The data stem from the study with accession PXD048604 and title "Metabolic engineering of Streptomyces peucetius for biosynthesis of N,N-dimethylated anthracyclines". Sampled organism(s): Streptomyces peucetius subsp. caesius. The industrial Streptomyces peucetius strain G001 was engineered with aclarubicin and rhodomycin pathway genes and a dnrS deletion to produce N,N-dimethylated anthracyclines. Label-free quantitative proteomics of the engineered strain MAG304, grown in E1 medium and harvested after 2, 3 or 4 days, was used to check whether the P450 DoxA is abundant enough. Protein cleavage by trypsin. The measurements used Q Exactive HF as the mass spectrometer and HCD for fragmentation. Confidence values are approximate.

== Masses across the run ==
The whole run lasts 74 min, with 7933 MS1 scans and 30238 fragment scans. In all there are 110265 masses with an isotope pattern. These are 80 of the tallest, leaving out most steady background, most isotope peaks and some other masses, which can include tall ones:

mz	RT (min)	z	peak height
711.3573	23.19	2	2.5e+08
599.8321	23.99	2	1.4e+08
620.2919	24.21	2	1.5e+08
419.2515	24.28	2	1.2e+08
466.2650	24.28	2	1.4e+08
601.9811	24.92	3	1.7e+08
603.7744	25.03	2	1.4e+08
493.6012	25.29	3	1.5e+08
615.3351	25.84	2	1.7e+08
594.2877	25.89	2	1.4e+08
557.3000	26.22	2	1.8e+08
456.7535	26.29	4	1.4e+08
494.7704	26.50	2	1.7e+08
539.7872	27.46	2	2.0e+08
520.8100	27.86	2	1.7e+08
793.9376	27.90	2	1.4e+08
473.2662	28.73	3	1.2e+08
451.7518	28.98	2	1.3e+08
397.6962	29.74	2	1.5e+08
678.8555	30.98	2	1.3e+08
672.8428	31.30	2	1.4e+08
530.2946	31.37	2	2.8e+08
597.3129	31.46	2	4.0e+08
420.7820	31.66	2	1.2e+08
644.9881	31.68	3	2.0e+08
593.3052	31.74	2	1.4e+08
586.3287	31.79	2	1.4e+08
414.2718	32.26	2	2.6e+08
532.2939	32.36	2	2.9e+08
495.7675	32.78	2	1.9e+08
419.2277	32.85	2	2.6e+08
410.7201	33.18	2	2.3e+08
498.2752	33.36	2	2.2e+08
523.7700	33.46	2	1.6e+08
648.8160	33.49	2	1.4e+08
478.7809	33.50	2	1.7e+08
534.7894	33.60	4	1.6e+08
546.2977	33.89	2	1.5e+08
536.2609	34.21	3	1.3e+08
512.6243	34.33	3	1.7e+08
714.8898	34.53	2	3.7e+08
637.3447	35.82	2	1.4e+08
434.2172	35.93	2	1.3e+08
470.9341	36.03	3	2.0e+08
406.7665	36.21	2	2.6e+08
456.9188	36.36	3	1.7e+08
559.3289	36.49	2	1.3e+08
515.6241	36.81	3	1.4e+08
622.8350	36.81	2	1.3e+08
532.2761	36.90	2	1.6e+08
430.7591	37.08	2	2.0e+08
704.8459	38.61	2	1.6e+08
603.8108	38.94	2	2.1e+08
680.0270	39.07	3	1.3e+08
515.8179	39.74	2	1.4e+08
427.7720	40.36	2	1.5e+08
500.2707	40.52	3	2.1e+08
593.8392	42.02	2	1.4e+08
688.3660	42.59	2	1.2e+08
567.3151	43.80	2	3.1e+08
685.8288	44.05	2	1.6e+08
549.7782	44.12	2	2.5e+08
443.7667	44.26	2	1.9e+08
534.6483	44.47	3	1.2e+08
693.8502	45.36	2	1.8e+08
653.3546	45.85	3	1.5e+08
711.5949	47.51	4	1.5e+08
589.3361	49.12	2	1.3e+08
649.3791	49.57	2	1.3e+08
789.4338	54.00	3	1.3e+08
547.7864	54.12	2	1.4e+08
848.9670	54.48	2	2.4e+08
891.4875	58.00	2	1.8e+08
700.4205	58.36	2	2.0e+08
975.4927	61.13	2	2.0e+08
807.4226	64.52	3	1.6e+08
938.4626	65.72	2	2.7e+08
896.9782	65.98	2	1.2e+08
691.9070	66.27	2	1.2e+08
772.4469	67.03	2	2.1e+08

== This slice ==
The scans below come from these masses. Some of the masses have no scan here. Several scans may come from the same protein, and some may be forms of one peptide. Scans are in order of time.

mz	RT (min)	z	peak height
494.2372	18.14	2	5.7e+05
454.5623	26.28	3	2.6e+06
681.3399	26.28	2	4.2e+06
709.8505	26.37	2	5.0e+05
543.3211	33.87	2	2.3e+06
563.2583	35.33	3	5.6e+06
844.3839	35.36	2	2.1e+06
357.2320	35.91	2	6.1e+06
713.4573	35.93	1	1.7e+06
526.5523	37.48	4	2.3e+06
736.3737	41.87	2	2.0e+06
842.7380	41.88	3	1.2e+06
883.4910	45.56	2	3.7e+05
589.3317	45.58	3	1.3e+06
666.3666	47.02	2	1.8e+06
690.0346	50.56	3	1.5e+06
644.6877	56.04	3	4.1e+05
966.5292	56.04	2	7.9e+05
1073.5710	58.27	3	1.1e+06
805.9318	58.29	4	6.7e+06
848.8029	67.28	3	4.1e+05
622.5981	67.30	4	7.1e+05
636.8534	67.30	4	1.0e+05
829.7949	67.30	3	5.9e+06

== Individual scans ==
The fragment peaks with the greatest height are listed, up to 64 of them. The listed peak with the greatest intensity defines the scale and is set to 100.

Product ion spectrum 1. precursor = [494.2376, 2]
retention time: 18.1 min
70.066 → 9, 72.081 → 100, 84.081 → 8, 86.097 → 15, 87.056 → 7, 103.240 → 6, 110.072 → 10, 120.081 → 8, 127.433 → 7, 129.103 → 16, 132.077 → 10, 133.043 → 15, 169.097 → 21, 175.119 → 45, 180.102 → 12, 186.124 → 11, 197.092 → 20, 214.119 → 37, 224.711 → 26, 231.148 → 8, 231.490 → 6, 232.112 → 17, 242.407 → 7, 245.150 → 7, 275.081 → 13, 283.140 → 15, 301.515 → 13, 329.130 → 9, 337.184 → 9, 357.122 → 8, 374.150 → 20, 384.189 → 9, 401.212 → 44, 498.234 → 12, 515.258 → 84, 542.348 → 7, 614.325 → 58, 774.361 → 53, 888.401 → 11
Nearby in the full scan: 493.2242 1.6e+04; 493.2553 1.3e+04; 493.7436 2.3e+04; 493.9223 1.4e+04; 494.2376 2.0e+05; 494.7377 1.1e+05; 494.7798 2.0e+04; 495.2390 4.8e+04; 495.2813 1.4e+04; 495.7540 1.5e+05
Peptide: VNC[Carbamidomethyl]VNPER, firm, 99%
Peak labels: immonium P (70.066), immonium V (72.081), immonium N (87.056), immonium C(cam) (133.043), y1 (175.119), a2 (186.124), b2-NH3 (197.092), b2 (214.119), internal-NC[Carbamidomethyl] (275.081), b3-NH3 (357.122), b3 (374.150), y3-NH3 (384.189), y3 (401.212), y4-NH3 (498.234), y4 (515.258), y5 (614.325), y6 (774.361), y7 (888.401)

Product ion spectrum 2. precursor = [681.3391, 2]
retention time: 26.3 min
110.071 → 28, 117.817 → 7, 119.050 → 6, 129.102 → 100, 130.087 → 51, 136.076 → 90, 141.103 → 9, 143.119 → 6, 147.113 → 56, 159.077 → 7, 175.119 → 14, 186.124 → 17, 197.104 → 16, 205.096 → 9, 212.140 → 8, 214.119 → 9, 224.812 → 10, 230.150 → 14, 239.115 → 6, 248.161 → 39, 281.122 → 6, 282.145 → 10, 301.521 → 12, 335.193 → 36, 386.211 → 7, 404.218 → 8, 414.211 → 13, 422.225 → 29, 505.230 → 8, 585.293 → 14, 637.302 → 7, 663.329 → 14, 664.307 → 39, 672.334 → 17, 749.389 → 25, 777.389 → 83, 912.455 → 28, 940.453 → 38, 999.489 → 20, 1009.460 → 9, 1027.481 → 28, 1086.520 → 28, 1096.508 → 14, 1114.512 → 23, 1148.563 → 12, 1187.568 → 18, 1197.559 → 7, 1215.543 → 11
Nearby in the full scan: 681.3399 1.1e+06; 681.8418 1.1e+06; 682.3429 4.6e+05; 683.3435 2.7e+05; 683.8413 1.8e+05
Peptide: GRAEYSLYSSTK, firm, 99%
Peak labels: y1-H2O (129.102), y1-NH3 (130.087), immonium Y (136.076), y1 (147.113), b2-NH3 (197.104), y2-H2O (230.150), y2 (248.161), y3 (335.193), y4-H2O (404.218), b4 (414.211), y4 (422.225), y5 (585.293), b6 (664.307), parent-H2O^2+ (672.334), b7 (777.389), a8 (912.455), b8 (940.453), a9 (999.489), b9 (1027.481), a10 (1086.520), b10-H2O (1096.508), b10 (1114.512), y10 (1148.563), b11-H2O (1197.559)

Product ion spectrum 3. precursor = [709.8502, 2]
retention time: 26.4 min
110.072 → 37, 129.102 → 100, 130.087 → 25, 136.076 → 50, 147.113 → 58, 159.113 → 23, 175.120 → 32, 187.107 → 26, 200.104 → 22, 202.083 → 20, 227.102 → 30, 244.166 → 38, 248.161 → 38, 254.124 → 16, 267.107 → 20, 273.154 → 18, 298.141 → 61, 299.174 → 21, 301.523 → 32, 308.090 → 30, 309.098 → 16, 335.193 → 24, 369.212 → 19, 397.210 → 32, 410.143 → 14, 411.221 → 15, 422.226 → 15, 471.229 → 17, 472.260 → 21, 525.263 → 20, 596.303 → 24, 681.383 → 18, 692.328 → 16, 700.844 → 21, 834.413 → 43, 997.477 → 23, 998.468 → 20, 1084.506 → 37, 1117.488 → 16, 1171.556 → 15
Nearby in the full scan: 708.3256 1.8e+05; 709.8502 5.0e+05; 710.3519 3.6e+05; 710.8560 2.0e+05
Compared with scan 2, the neutral mass is about 57.02 Da heavier. The peaks in common include that scan's y1, y2, y3 and y4. Moved by the same mass: scan 2's b4 to 471.229, b7 to 834.413, b8 to 997.477, b9 to 1084.506.
Peptide: [Carbamidomethyl]-GRAEYSLYSSTK, tentative, 60%
Peak labels: y1-H2O (129.102), y1-NH3 (130.087), immonium Y (136.076), y1 (147.113), y2 (248.161), b2-NH3 (254.124), y3 (335.193), y4 (422.226), b4 (471.229), parent-H2O^2+ (700.844), b7 (834.413), b8 (997.477), b9 (1084.506)

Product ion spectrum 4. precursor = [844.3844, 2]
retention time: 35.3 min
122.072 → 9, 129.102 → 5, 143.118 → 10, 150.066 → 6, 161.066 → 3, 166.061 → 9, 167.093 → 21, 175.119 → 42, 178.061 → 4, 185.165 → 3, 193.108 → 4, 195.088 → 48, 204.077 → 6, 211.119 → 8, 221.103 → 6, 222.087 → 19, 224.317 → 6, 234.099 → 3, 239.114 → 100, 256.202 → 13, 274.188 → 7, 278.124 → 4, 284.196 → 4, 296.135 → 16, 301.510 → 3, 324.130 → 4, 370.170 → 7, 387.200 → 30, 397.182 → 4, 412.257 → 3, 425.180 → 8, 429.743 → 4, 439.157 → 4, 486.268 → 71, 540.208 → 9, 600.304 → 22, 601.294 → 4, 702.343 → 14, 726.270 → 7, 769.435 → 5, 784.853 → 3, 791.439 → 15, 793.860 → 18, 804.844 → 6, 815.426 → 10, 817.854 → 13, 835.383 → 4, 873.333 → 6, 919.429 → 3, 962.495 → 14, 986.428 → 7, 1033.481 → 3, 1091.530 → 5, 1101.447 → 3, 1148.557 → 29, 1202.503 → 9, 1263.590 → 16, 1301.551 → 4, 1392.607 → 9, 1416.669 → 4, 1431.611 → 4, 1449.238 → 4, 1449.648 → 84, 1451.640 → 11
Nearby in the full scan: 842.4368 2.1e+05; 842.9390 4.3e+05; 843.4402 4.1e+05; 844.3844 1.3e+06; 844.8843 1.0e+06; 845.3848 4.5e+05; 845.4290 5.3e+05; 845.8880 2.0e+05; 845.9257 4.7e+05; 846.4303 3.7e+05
Peptide: THGEDGEFITDVPDR, firm, 99%
Peak labels: internal-HG-CO (167.093), y1 (175.119), internal-HG (195.088), a2 (211.119), b2-H2O (221.103), b2 (239.114), b3-H2O (278.124), b3 (296.135), internal-HGE (324.130), y3-NH3 (370.170), y3 (387.200), a4 (397.182), b4 (425.180), internal-HGED (439.157), y4 (486.268), b5 (540.208), y5 (601.294), y6 (702.343), b7 (726.270), y14-H2O^2+ (784.853), y14^2+ (793.860), y7 (815.426), parent-H2O^2+ (835.383), b8 (873.333), y8 (962.495), b9 (986.428), y9 (1091.530), y10 (1148.557), b11 (1202.503), y11 (1263.590), b12 (1301.551), y13 (1449.648)

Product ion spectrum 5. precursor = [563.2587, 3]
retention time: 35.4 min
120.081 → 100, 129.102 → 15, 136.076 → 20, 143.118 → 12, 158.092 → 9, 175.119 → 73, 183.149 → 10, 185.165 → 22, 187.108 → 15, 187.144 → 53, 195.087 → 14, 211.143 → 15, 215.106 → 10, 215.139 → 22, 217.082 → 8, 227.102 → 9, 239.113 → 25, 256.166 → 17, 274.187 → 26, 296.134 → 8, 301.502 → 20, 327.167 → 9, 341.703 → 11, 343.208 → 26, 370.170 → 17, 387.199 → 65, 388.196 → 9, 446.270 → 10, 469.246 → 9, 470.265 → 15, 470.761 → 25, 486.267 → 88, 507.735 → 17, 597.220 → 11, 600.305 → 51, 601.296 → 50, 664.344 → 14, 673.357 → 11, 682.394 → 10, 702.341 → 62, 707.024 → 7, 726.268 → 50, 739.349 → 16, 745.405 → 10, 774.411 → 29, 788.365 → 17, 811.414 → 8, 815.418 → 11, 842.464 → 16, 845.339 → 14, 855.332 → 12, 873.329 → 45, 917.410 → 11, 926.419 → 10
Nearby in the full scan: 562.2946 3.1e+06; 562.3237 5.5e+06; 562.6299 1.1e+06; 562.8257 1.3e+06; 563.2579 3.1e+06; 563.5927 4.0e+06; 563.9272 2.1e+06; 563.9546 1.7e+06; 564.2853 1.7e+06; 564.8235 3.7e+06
The same neutral mass as scan 4, in a different charge state and at about the same time. Shared peaks include scan 4's b7, b8, y1, y3, y4, y5, y6 and y7.
Peptide: THGEDGEFITDVPDR, firm, 99%
Peak labels: immonium F (120.081), y1-NH3 (158.092), y1 (175.119), internal-IT-CO (187.144), internal-HG (195.087), internal-IT (215.139), internal-TD (217.082), b2 (239.113), b3 (296.134), y3-NH3 (370.170), y3 (387.199), y4-NH3 (469.246), y4 (486.267), b6 (597.220), y5 (601.296), y6 (702.341), b7 (726.268), y7 (815.418), a8 (845.339), b8-H2O (855.332), b8 (873.329)

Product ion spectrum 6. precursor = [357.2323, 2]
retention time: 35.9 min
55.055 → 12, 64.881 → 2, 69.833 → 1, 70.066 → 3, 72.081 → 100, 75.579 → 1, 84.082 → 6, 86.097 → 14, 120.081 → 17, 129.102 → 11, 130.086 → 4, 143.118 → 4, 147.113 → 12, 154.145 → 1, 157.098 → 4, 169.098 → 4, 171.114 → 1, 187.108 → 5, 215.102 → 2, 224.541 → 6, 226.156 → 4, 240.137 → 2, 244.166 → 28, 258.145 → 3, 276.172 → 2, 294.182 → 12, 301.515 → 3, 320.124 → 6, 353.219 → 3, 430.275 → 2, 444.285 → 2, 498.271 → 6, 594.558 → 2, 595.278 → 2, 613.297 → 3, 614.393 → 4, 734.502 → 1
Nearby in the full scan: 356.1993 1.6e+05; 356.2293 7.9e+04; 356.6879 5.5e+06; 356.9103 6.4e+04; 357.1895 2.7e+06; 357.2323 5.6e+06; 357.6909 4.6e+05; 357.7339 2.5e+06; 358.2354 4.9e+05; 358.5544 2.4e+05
Peptide: VGLSIPK, firm, 98%
Peak labels: immonium P (70.066), immonium V (72.081), immonium K-NH3 (84.082), immonium L/I (86.097), a2 (129.102), y1-NH3 (130.086), internal-GL-CO (143.118), y1 (147.113), b2 (157.098), internal-GL (171.114), y2-H2O (226.156), internal-GLS-H2O (240.137), y2 (244.166), internal-GLS (258.145), y4 (444.285), y6 (614.393)

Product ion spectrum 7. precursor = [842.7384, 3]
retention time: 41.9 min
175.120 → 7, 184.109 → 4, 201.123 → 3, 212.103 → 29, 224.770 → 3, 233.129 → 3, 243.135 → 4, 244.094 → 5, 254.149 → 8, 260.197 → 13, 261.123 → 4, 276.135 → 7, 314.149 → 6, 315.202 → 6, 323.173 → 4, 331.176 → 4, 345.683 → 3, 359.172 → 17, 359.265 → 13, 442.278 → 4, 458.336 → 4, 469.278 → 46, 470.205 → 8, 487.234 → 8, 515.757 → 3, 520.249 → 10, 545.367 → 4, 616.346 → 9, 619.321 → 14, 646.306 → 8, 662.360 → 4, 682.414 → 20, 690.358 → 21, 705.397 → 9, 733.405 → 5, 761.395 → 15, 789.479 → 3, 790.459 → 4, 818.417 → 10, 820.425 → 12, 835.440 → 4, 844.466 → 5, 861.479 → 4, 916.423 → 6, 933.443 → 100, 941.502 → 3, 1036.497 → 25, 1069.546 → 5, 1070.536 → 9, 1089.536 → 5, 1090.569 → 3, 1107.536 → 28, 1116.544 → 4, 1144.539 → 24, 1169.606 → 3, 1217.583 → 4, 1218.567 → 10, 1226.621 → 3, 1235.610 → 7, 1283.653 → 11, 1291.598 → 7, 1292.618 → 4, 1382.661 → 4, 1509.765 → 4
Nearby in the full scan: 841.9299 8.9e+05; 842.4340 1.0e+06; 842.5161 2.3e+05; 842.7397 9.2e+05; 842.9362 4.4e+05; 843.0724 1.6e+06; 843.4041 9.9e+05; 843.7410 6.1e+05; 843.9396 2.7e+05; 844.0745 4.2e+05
Peptide: RAYEVAAGDPNFQATDDC[Carbamidomethyl]SVVLK, firm, 99%
Peak labels: internal-PN-CO (184.109), internal-PN (212.103), internal-AGD (244.094), y2 (260.197), internal-FQ (276.135), b6^2+ (345.683), internal-PNF (359.172), y3 (359.265), y4 (458.336), internal-PNFQ (487.234), b10^2+ (515.757), b4 (520.249), y5 (545.367), b5 (619.321), b12^2+ (646.306), a6 (662.360), b6 (690.358), y6 (705.397), b7 (761.395), b8 (818.417), y7 (820.425), b9-NH3 (916.423), b9 (933.443), y9 (1036.497), y10 (1107.536), a11 (1116.544), b11 (1144.539), y11-H2O (1217.583), y11-NH3 (1218.567), b12 (1291.598), y12 (1382.661)

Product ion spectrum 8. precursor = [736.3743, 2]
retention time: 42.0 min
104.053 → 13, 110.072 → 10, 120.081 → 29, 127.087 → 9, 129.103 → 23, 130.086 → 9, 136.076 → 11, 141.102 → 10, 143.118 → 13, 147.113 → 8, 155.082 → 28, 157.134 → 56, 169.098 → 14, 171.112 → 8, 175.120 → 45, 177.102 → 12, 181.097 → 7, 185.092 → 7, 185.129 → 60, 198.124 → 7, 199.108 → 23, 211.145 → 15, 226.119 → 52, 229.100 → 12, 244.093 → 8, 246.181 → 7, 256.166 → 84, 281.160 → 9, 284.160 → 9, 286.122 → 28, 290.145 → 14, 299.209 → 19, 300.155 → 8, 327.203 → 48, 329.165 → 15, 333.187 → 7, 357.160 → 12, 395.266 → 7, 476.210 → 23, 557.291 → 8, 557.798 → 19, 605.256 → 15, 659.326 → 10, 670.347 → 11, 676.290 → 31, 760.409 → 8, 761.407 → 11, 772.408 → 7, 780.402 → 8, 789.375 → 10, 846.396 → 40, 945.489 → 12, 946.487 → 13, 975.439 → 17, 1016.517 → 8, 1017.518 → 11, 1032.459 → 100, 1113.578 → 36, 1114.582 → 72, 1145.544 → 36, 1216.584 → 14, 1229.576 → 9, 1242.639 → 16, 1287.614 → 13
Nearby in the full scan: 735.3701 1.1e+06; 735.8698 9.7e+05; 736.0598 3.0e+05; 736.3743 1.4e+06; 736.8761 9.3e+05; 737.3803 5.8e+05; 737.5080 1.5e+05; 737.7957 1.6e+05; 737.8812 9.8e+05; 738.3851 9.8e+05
Peptide: AIAALGEGLAEGEDR, firm, 99%
Peak labels: internal-LG-CO (143.118), a2 (157.134), internal-LG (171.112), y1 (175.120), b2 (185.129), internal-GEG (244.093), b3 (256.166), y2 (290.145), a4 (299.209), internal-LGE (300.155), b4 (327.203), y4 (476.210), y5 (605.256), y6 (676.290), y7 (789.375), y8 (846.396), y9 (975.439), y10 (1032.459), y11 (1145.544), y12 (1216.584), y13 (1287.614)

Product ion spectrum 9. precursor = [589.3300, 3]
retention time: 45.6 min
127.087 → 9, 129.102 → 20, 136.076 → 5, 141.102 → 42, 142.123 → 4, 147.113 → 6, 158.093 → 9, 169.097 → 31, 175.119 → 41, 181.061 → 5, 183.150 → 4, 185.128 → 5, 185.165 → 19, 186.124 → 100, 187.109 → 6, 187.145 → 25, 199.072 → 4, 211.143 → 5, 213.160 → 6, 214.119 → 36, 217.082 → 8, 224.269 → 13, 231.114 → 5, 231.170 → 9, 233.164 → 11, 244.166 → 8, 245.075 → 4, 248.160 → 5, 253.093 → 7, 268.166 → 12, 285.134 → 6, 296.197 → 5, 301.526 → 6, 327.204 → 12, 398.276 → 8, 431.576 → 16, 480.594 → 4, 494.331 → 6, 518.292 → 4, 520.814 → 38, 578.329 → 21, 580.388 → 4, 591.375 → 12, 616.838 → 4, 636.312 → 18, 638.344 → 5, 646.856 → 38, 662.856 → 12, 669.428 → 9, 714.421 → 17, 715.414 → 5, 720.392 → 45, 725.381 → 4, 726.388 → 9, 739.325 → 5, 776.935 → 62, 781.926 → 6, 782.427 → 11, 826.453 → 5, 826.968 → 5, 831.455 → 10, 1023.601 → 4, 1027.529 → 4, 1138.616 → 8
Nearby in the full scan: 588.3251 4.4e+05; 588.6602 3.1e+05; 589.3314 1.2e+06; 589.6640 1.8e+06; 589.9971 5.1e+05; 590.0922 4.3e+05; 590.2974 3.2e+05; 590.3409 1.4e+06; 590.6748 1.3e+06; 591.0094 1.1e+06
Peptide: NVLFHDAVRPLLSER, firm, 99%
Peak labels: y1-NH3 (158.093), y1 (175.119), internal-PL-CO (183.150), internal-VL-CO (185.165), a2 (186.124), internal-SE-H2O (199.072), internal-PL (211.143), internal-VL (213.160), b2 (214.119), internal-SE (217.082), internal-HD (253.093), internal-FH (285.134), b3 (327.204), y12^3+ (480.594), y13^3+ (518.292), y9^2+ (520.814), y10^2+ (578.329), y11-NH3^2+ (638.344), y11^2+ (646.856), y6 (714.421), y12^2+ (720.392), y13^2+ (776.935), y9-NH3 (1023.601), y10-NH3 (1138.616)

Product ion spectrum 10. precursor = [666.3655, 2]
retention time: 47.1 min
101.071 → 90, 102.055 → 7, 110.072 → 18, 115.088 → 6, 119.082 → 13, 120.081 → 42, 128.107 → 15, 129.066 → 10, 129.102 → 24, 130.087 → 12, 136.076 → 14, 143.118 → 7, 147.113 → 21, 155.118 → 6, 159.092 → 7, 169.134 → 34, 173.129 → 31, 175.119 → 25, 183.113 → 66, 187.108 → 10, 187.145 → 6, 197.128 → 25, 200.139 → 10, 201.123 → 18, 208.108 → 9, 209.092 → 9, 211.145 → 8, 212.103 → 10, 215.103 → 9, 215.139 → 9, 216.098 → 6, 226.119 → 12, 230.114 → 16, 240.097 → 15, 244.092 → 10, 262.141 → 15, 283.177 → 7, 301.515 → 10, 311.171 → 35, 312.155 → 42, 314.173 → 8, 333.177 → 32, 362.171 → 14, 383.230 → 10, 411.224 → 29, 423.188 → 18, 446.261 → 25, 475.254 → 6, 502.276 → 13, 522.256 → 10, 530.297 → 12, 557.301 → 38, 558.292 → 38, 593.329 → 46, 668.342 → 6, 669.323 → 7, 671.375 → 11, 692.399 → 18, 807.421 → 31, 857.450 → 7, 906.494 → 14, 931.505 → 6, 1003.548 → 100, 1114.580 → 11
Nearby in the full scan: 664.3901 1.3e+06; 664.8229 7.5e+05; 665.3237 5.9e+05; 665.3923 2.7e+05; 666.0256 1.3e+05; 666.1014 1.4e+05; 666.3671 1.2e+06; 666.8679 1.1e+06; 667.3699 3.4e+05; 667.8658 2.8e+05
Peptide: VTQPVDVFIADK, firm, 99%
Peak labels: immonium Q (101.071), immonium F (120.081), y1-H2O (129.102), y1-NH3 (130.087), y1 (147.113), internal-PV-CO (169.134), a2 (173.129), b2-H2O (183.113), internal-VD-CO (187.108), internal-PV (197.128), b2 (201.123), internal-TQ-H2O (212.103), internal-VD (215.103), internal-QP (226.119), internal-TQ (230.114), y2 (262.141), b3-H2O (311.171), b3-NH3 (312.155), internal-VDV (314.173), y3 (333.177), internal-DVF (362.171), internal-PVDV (411.224), y4 (446.261), internal-DVFI (475.254), y9^2+ (502.276), y10-H2O^2+ (557.301), internal-PVDVF (558.292), y5 (593.329), internal-PVDVFI (671.375), y6 (692.399), y7 (807.421), y8 (906.494), y9 (1003.548), y10-NH3 (1114.580)

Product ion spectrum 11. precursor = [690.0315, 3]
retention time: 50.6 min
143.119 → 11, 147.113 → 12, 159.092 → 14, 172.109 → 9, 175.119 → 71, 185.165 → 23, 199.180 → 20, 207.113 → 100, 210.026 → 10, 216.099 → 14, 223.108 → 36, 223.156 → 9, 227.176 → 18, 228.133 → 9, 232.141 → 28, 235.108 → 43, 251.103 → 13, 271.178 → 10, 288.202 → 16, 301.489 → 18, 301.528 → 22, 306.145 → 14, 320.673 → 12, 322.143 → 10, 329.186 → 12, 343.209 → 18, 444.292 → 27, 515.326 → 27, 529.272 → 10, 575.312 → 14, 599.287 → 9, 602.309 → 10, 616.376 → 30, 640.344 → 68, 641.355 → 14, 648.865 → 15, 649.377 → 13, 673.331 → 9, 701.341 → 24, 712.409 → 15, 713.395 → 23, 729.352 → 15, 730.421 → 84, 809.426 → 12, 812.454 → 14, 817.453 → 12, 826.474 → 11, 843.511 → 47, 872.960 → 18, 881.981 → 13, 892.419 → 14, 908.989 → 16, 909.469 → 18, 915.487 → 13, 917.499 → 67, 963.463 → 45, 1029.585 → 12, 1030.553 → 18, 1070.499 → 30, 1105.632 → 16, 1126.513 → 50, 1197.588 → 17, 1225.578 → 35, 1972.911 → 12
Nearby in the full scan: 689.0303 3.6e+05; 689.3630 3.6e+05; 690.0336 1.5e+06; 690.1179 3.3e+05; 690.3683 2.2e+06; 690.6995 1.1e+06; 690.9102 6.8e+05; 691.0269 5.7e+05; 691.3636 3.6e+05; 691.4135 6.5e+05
Peptide: AYAESGRIDYVINTAGVLR, firm, 99%
Peak labels: y1 (175.119), a2 (207.113), internal-NT (216.099), internal-IN (228.133), b2 (235.108), y2-NH3 (271.178), y2 (288.202), b3 (306.145), y4 (444.292), y5 (515.326), y6 (616.376), y7-H2O (712.409), y7-NH3 (713.395), y7 (730.421), y15^2+ (817.453), y8-NH3 (826.474), y8 (843.511), y16-H2O^2+ (872.960), y16^2+ (881.981), y17-NH3^2+ (908.989), y17^2+ (917.499), b9 (963.463), y10 (1105.632), b10 (1126.513), a11 (1197.588), b11 (1225.578)

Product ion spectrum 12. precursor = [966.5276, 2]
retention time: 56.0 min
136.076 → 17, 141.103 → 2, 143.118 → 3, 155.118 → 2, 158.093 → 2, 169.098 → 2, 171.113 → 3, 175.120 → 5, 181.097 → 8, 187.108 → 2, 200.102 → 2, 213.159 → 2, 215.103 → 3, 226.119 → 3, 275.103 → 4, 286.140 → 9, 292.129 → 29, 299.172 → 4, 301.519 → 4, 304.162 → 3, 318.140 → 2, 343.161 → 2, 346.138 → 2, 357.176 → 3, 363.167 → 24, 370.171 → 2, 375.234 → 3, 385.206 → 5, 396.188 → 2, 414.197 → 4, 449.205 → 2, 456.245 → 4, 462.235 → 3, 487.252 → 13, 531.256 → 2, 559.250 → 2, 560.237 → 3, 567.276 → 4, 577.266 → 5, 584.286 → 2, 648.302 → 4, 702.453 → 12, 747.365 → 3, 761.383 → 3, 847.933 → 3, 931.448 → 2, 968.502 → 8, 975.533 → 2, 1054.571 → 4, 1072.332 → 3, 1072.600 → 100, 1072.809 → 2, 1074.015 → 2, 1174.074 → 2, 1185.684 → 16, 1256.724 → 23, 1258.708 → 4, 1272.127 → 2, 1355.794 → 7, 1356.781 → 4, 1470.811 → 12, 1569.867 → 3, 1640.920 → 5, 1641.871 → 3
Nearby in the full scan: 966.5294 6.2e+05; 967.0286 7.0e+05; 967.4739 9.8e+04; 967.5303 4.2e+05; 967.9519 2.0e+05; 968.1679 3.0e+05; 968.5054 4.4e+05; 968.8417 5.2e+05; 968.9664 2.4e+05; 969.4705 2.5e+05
Peptide: YQAVDVAIPSADTIIVTR, firm, 99%
Peak labels: immonium Y (136.076), internal-AV-CO (143.118), y1-NH3 (158.093), internal-AV (171.113), y1 (175.120), internal-VD-CO (187.108), internal-QA (200.102), internal-IV (213.159), internal-VD (215.103), b2-NH3 (275.103), internal-AVD (286.140), b2 (292.129), internal-QAV (299.172), b3-NH3 (346.138), b3 (363.167), y3 (375.234), internal-AVDV (385.206), internal-QAVD (414.197), b4 (462.235), b5-H2O (559.250), b5-NH3 (560.237), b5 (577.266), y6 (702.453), b7 (747.365), y9 (975.533), y10 (1072.600), y11 (1185.684), y12 (1256.724), y13 (1355.794), y14 (1470.811), y15 (1569.867), y16 (1640.920)

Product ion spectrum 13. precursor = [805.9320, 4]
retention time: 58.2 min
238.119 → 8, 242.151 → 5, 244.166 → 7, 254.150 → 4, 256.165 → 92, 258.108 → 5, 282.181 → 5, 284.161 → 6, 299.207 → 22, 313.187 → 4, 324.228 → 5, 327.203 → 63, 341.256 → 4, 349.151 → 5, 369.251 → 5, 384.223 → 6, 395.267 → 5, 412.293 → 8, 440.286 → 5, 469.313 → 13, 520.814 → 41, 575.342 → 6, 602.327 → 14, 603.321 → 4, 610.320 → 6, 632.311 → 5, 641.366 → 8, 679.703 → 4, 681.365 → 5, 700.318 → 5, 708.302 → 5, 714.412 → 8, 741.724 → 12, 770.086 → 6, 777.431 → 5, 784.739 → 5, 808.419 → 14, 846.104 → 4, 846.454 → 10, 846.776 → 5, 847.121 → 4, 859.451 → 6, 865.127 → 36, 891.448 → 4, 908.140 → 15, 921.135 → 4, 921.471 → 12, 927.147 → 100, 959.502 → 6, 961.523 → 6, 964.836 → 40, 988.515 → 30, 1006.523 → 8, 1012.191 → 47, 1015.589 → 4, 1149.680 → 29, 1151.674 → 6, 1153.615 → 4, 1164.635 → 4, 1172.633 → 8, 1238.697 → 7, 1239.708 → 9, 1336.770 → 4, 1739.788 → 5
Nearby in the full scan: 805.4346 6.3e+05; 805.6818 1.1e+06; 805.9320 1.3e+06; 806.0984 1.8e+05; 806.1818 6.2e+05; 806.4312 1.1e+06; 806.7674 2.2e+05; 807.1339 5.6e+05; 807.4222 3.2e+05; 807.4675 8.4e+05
Peptide: AIAALGEGLAEGEDRNVLFHDAVRPLLSER isolated at M+2, good, 90%
Peak labels: internal-ALG (242.151), b3 (256.165), internal-AEG (258.108), a4 (299.207), internal-AALG (313.187), internal-PLL (324.228), b4 (327.203), internal-IAAL (369.251), a5 (412.293), b5 (440.286), y9^2+ (520.814), y16^3+ (641.366), y17^3+ (679.703), y6 (714.412), y19^3+ (741.724), y20^3+ (784.739), y21^3+ (808.419), y22^3+ (846.104), y23^3+ (865.127), y24^3+ (908.140), y25^3+ (927.147), y26^3+ (964.836), y27^3+ (988.515), y28^3+ (1012.191)

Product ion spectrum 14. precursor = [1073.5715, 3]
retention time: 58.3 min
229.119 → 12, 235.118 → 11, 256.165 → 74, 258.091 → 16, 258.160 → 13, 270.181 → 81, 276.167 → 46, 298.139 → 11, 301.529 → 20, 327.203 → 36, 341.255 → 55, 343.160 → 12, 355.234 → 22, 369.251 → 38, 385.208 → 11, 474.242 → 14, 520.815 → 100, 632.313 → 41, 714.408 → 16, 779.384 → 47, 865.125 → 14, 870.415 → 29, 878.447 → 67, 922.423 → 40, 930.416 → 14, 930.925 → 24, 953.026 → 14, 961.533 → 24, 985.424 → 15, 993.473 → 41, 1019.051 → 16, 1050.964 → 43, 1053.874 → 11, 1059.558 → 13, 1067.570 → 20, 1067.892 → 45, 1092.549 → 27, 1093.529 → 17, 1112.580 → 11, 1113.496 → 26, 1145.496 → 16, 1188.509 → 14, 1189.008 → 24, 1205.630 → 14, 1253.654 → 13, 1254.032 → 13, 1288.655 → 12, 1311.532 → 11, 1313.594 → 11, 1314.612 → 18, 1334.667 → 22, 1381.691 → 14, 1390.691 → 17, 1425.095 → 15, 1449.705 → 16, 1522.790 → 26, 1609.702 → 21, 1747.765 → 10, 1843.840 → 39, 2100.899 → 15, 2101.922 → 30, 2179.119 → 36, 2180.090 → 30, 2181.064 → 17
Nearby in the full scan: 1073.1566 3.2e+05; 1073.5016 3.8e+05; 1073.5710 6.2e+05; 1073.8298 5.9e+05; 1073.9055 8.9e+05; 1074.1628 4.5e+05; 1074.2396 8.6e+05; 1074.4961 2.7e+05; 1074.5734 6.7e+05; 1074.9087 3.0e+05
Peptide: AIAALGEGLAEGEDRNVLFHDAVRPLLSER, tentative, 60%
Peak labels: b3 (256.165), b4 (327.203), internal-IAAL (369.251), y9^2+ (520.815), y6 (714.408), y16-NH3^2+ (953.026), y16^2+ (961.533), y17^2+ (1019.051), parent-H2O^3+ (1067.570), parent-NH3^3+ (1067.892), y23-NH3^2+ (1288.655), y25-NH3^2+ (1381.691), b29^2+ (1522.790)

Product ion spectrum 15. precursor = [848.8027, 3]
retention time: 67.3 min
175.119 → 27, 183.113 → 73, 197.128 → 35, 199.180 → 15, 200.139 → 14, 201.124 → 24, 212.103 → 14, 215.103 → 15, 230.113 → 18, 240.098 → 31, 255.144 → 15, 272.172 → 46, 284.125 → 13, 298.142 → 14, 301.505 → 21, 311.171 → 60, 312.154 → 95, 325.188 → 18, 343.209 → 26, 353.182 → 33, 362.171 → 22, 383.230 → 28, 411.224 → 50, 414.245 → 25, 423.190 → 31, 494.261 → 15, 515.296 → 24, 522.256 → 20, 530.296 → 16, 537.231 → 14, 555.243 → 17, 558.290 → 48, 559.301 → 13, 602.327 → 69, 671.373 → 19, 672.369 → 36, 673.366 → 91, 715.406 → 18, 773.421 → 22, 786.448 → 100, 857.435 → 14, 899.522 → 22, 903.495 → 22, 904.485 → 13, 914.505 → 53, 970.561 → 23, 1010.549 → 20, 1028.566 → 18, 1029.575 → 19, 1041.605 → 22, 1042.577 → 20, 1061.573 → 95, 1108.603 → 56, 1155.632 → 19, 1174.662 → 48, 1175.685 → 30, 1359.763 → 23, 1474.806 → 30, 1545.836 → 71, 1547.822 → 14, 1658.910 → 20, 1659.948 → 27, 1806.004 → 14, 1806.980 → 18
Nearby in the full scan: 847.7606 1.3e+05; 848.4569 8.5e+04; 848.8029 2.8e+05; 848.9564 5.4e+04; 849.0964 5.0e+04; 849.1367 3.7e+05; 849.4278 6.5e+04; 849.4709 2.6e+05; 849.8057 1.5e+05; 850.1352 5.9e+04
Compared with scan 10, the neutral mass is about 1212.67 Da heavier. Recurring here: that scan's b2. Shifted by that mass: scan 10's y1 to 1359.763 (y12 here), y2 to 1474.806 (y13 here), y3 to 1545.836 (y14 here), y4 to 1658.910 (y15 here), y5 to 1806.004 (y16 here).
Peptide: VTQPVDVFIADK[Carbamidomethyl]LFQLASTAAPR, good, 85%; or VTQPVDVFIAD[Carbamidomethyl]KLFQLASTAAPR, speculative, 5%
The site of the modification is ambiguous.
Peak labels (top candidate): y1 (175.119), b2-H2O (183.113), internal-PV (197.128), b2 (201.124), internal-TQ-H2O (212.103), internal-VD (215.103), internal-TQ (230.113), y2-NH3 (255.144), y2 (272.172), b3-H2O (311.171), b3-NH3 (312.154), internal-QPV (325.188), y3 (343.209), internal-DVF (362.171), internal-PVDV (411.224), y4 (414.245), y5 (515.296), internal-PVDVF (558.290), y6 (602.327), internal-PVDVFI (671.373), y7 (673.366), y14^2+ (773.421), y8 (786.448), y16^2+ (903.495), y9 (914.505), y18^2+ (1010.549), y10 (1061.573), y20^2+ (1108.603), y11 (1174.662), y12 (1359.763), y13 (1474.806), y14 (1545.836), y15 (1658.910), y16 (1806.004)

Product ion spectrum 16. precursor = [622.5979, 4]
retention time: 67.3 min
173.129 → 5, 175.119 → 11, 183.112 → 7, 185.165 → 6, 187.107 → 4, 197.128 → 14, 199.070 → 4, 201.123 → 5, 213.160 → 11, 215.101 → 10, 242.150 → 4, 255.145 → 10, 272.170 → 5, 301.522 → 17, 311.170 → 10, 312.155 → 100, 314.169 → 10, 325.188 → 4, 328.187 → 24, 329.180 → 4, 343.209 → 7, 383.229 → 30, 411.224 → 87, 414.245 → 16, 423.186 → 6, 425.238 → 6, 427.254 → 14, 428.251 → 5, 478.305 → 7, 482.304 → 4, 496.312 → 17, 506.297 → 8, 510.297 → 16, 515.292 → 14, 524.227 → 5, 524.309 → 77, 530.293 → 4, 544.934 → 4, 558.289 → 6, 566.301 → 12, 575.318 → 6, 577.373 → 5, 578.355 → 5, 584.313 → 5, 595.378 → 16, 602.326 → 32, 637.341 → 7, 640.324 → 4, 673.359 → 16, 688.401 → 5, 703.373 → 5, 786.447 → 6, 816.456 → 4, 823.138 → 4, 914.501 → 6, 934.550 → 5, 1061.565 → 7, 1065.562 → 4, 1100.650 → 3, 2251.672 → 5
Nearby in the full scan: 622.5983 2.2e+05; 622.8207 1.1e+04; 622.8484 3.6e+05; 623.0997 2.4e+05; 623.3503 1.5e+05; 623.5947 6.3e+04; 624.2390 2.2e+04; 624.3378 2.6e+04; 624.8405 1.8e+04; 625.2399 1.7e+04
Compared with scan 15, this peptide measures about 57.02 Da lighter. The peaks in common include scan 15's y3, y4, y5, y6, y7, y8, y9 and y10.
Peptide: VTQPVDVFIADKLFQLASTAAPR, firm, 99%
Peak labels: a2 (173.129), y1 (175.119), b2-H2O (183.112), b2 (201.123), y2-NH3 (255.145), y2 (272.170), b3-H2O (311.170), b3-NH3 (312.155), internal-VDV (314.169), internal-QPV (325.188), b3 (329.180), y3 (343.209), internal-PVDV (411.224), y4 (414.245), internal-IADK (428.251), y5 (515.292), internal-PVDVF (558.289), y6-H2O (584.313), y6 (602.326), b6 (640.324), y7 (673.359), y8 (786.447), y9 (914.501), y10 (1061.565)

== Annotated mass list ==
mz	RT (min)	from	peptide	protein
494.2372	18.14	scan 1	VNC[Carbamidomethyl]VNPER	ispD
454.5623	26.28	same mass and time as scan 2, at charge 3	GRAEYSLYSSTK	ispD
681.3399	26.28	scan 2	GRAEYSLYSSTK	ispD
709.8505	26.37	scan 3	[Carbamidomethyl]-GRAEYSLYSSTK (uncertain)	ispD, if the peptide is right
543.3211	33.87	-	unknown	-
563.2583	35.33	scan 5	THGEDGEFITDVPDR	ispD
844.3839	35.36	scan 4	THGEDGEFITDVPDR	ispD
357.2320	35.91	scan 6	VGLSIPK	ispD
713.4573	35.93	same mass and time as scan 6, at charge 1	VGLSIPK	ispD
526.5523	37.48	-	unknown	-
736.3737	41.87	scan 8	AIAALGEGLAEGEDR	ispD
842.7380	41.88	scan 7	RAYEVAAGDPNFQATDDC[Carbamidomethyl]SVVLK	ispD
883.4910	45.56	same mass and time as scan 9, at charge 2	NVLFHDAVRPLLSER	ispD
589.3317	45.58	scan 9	NVLFHDAVRPLLSER	ispD
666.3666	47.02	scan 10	VTQPVDVFIADK	ispD
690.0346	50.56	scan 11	AYAESGRIDYVINTAGVLR	ispD
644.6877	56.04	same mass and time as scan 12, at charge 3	YQAVDVAIPSADTIIVTR	ispD
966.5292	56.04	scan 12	YQAVDVAIPSADTIIVTR	ispD
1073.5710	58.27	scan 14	AIAALGEGLAEGEDRNVLFHDAVRPLLSER (uncertain)	ispD, if the peptide is right
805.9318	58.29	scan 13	AIAALGEGLAEGEDRNVLFHDAVRPLLSER isolated at M+2	ispD
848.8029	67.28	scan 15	VTQPVDVFIADK[Carbamidomethyl]LFQLASTAAPR (site uncertain)	ispD
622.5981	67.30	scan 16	VTQPVDVFIADKLFQLASTAAPR	ispD
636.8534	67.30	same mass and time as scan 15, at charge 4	VTQPVDVFIADK[Carbamidomethyl]LFQLASTAAPR (site uncertain)	ispD
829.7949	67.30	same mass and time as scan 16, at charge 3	VTQPVDVFIADKLFQLASTAAPR	ispD

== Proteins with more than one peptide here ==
- Scans 1, 2, 4, 5, 6, 7, 8, 9, 10, 11, 12, 13, 15 and 16: 12 peptides of 2-C-methyl-D-erythritol 4-phosphate cytidylyltransferase (ispD, A0ABY6I547). These scans cover residues 24-30, 98-127, 139-171, 190-212, 231-253, 318-336, 388-399 and 420-427 of its 499 residues. Scans 3 and 14 may belong here too.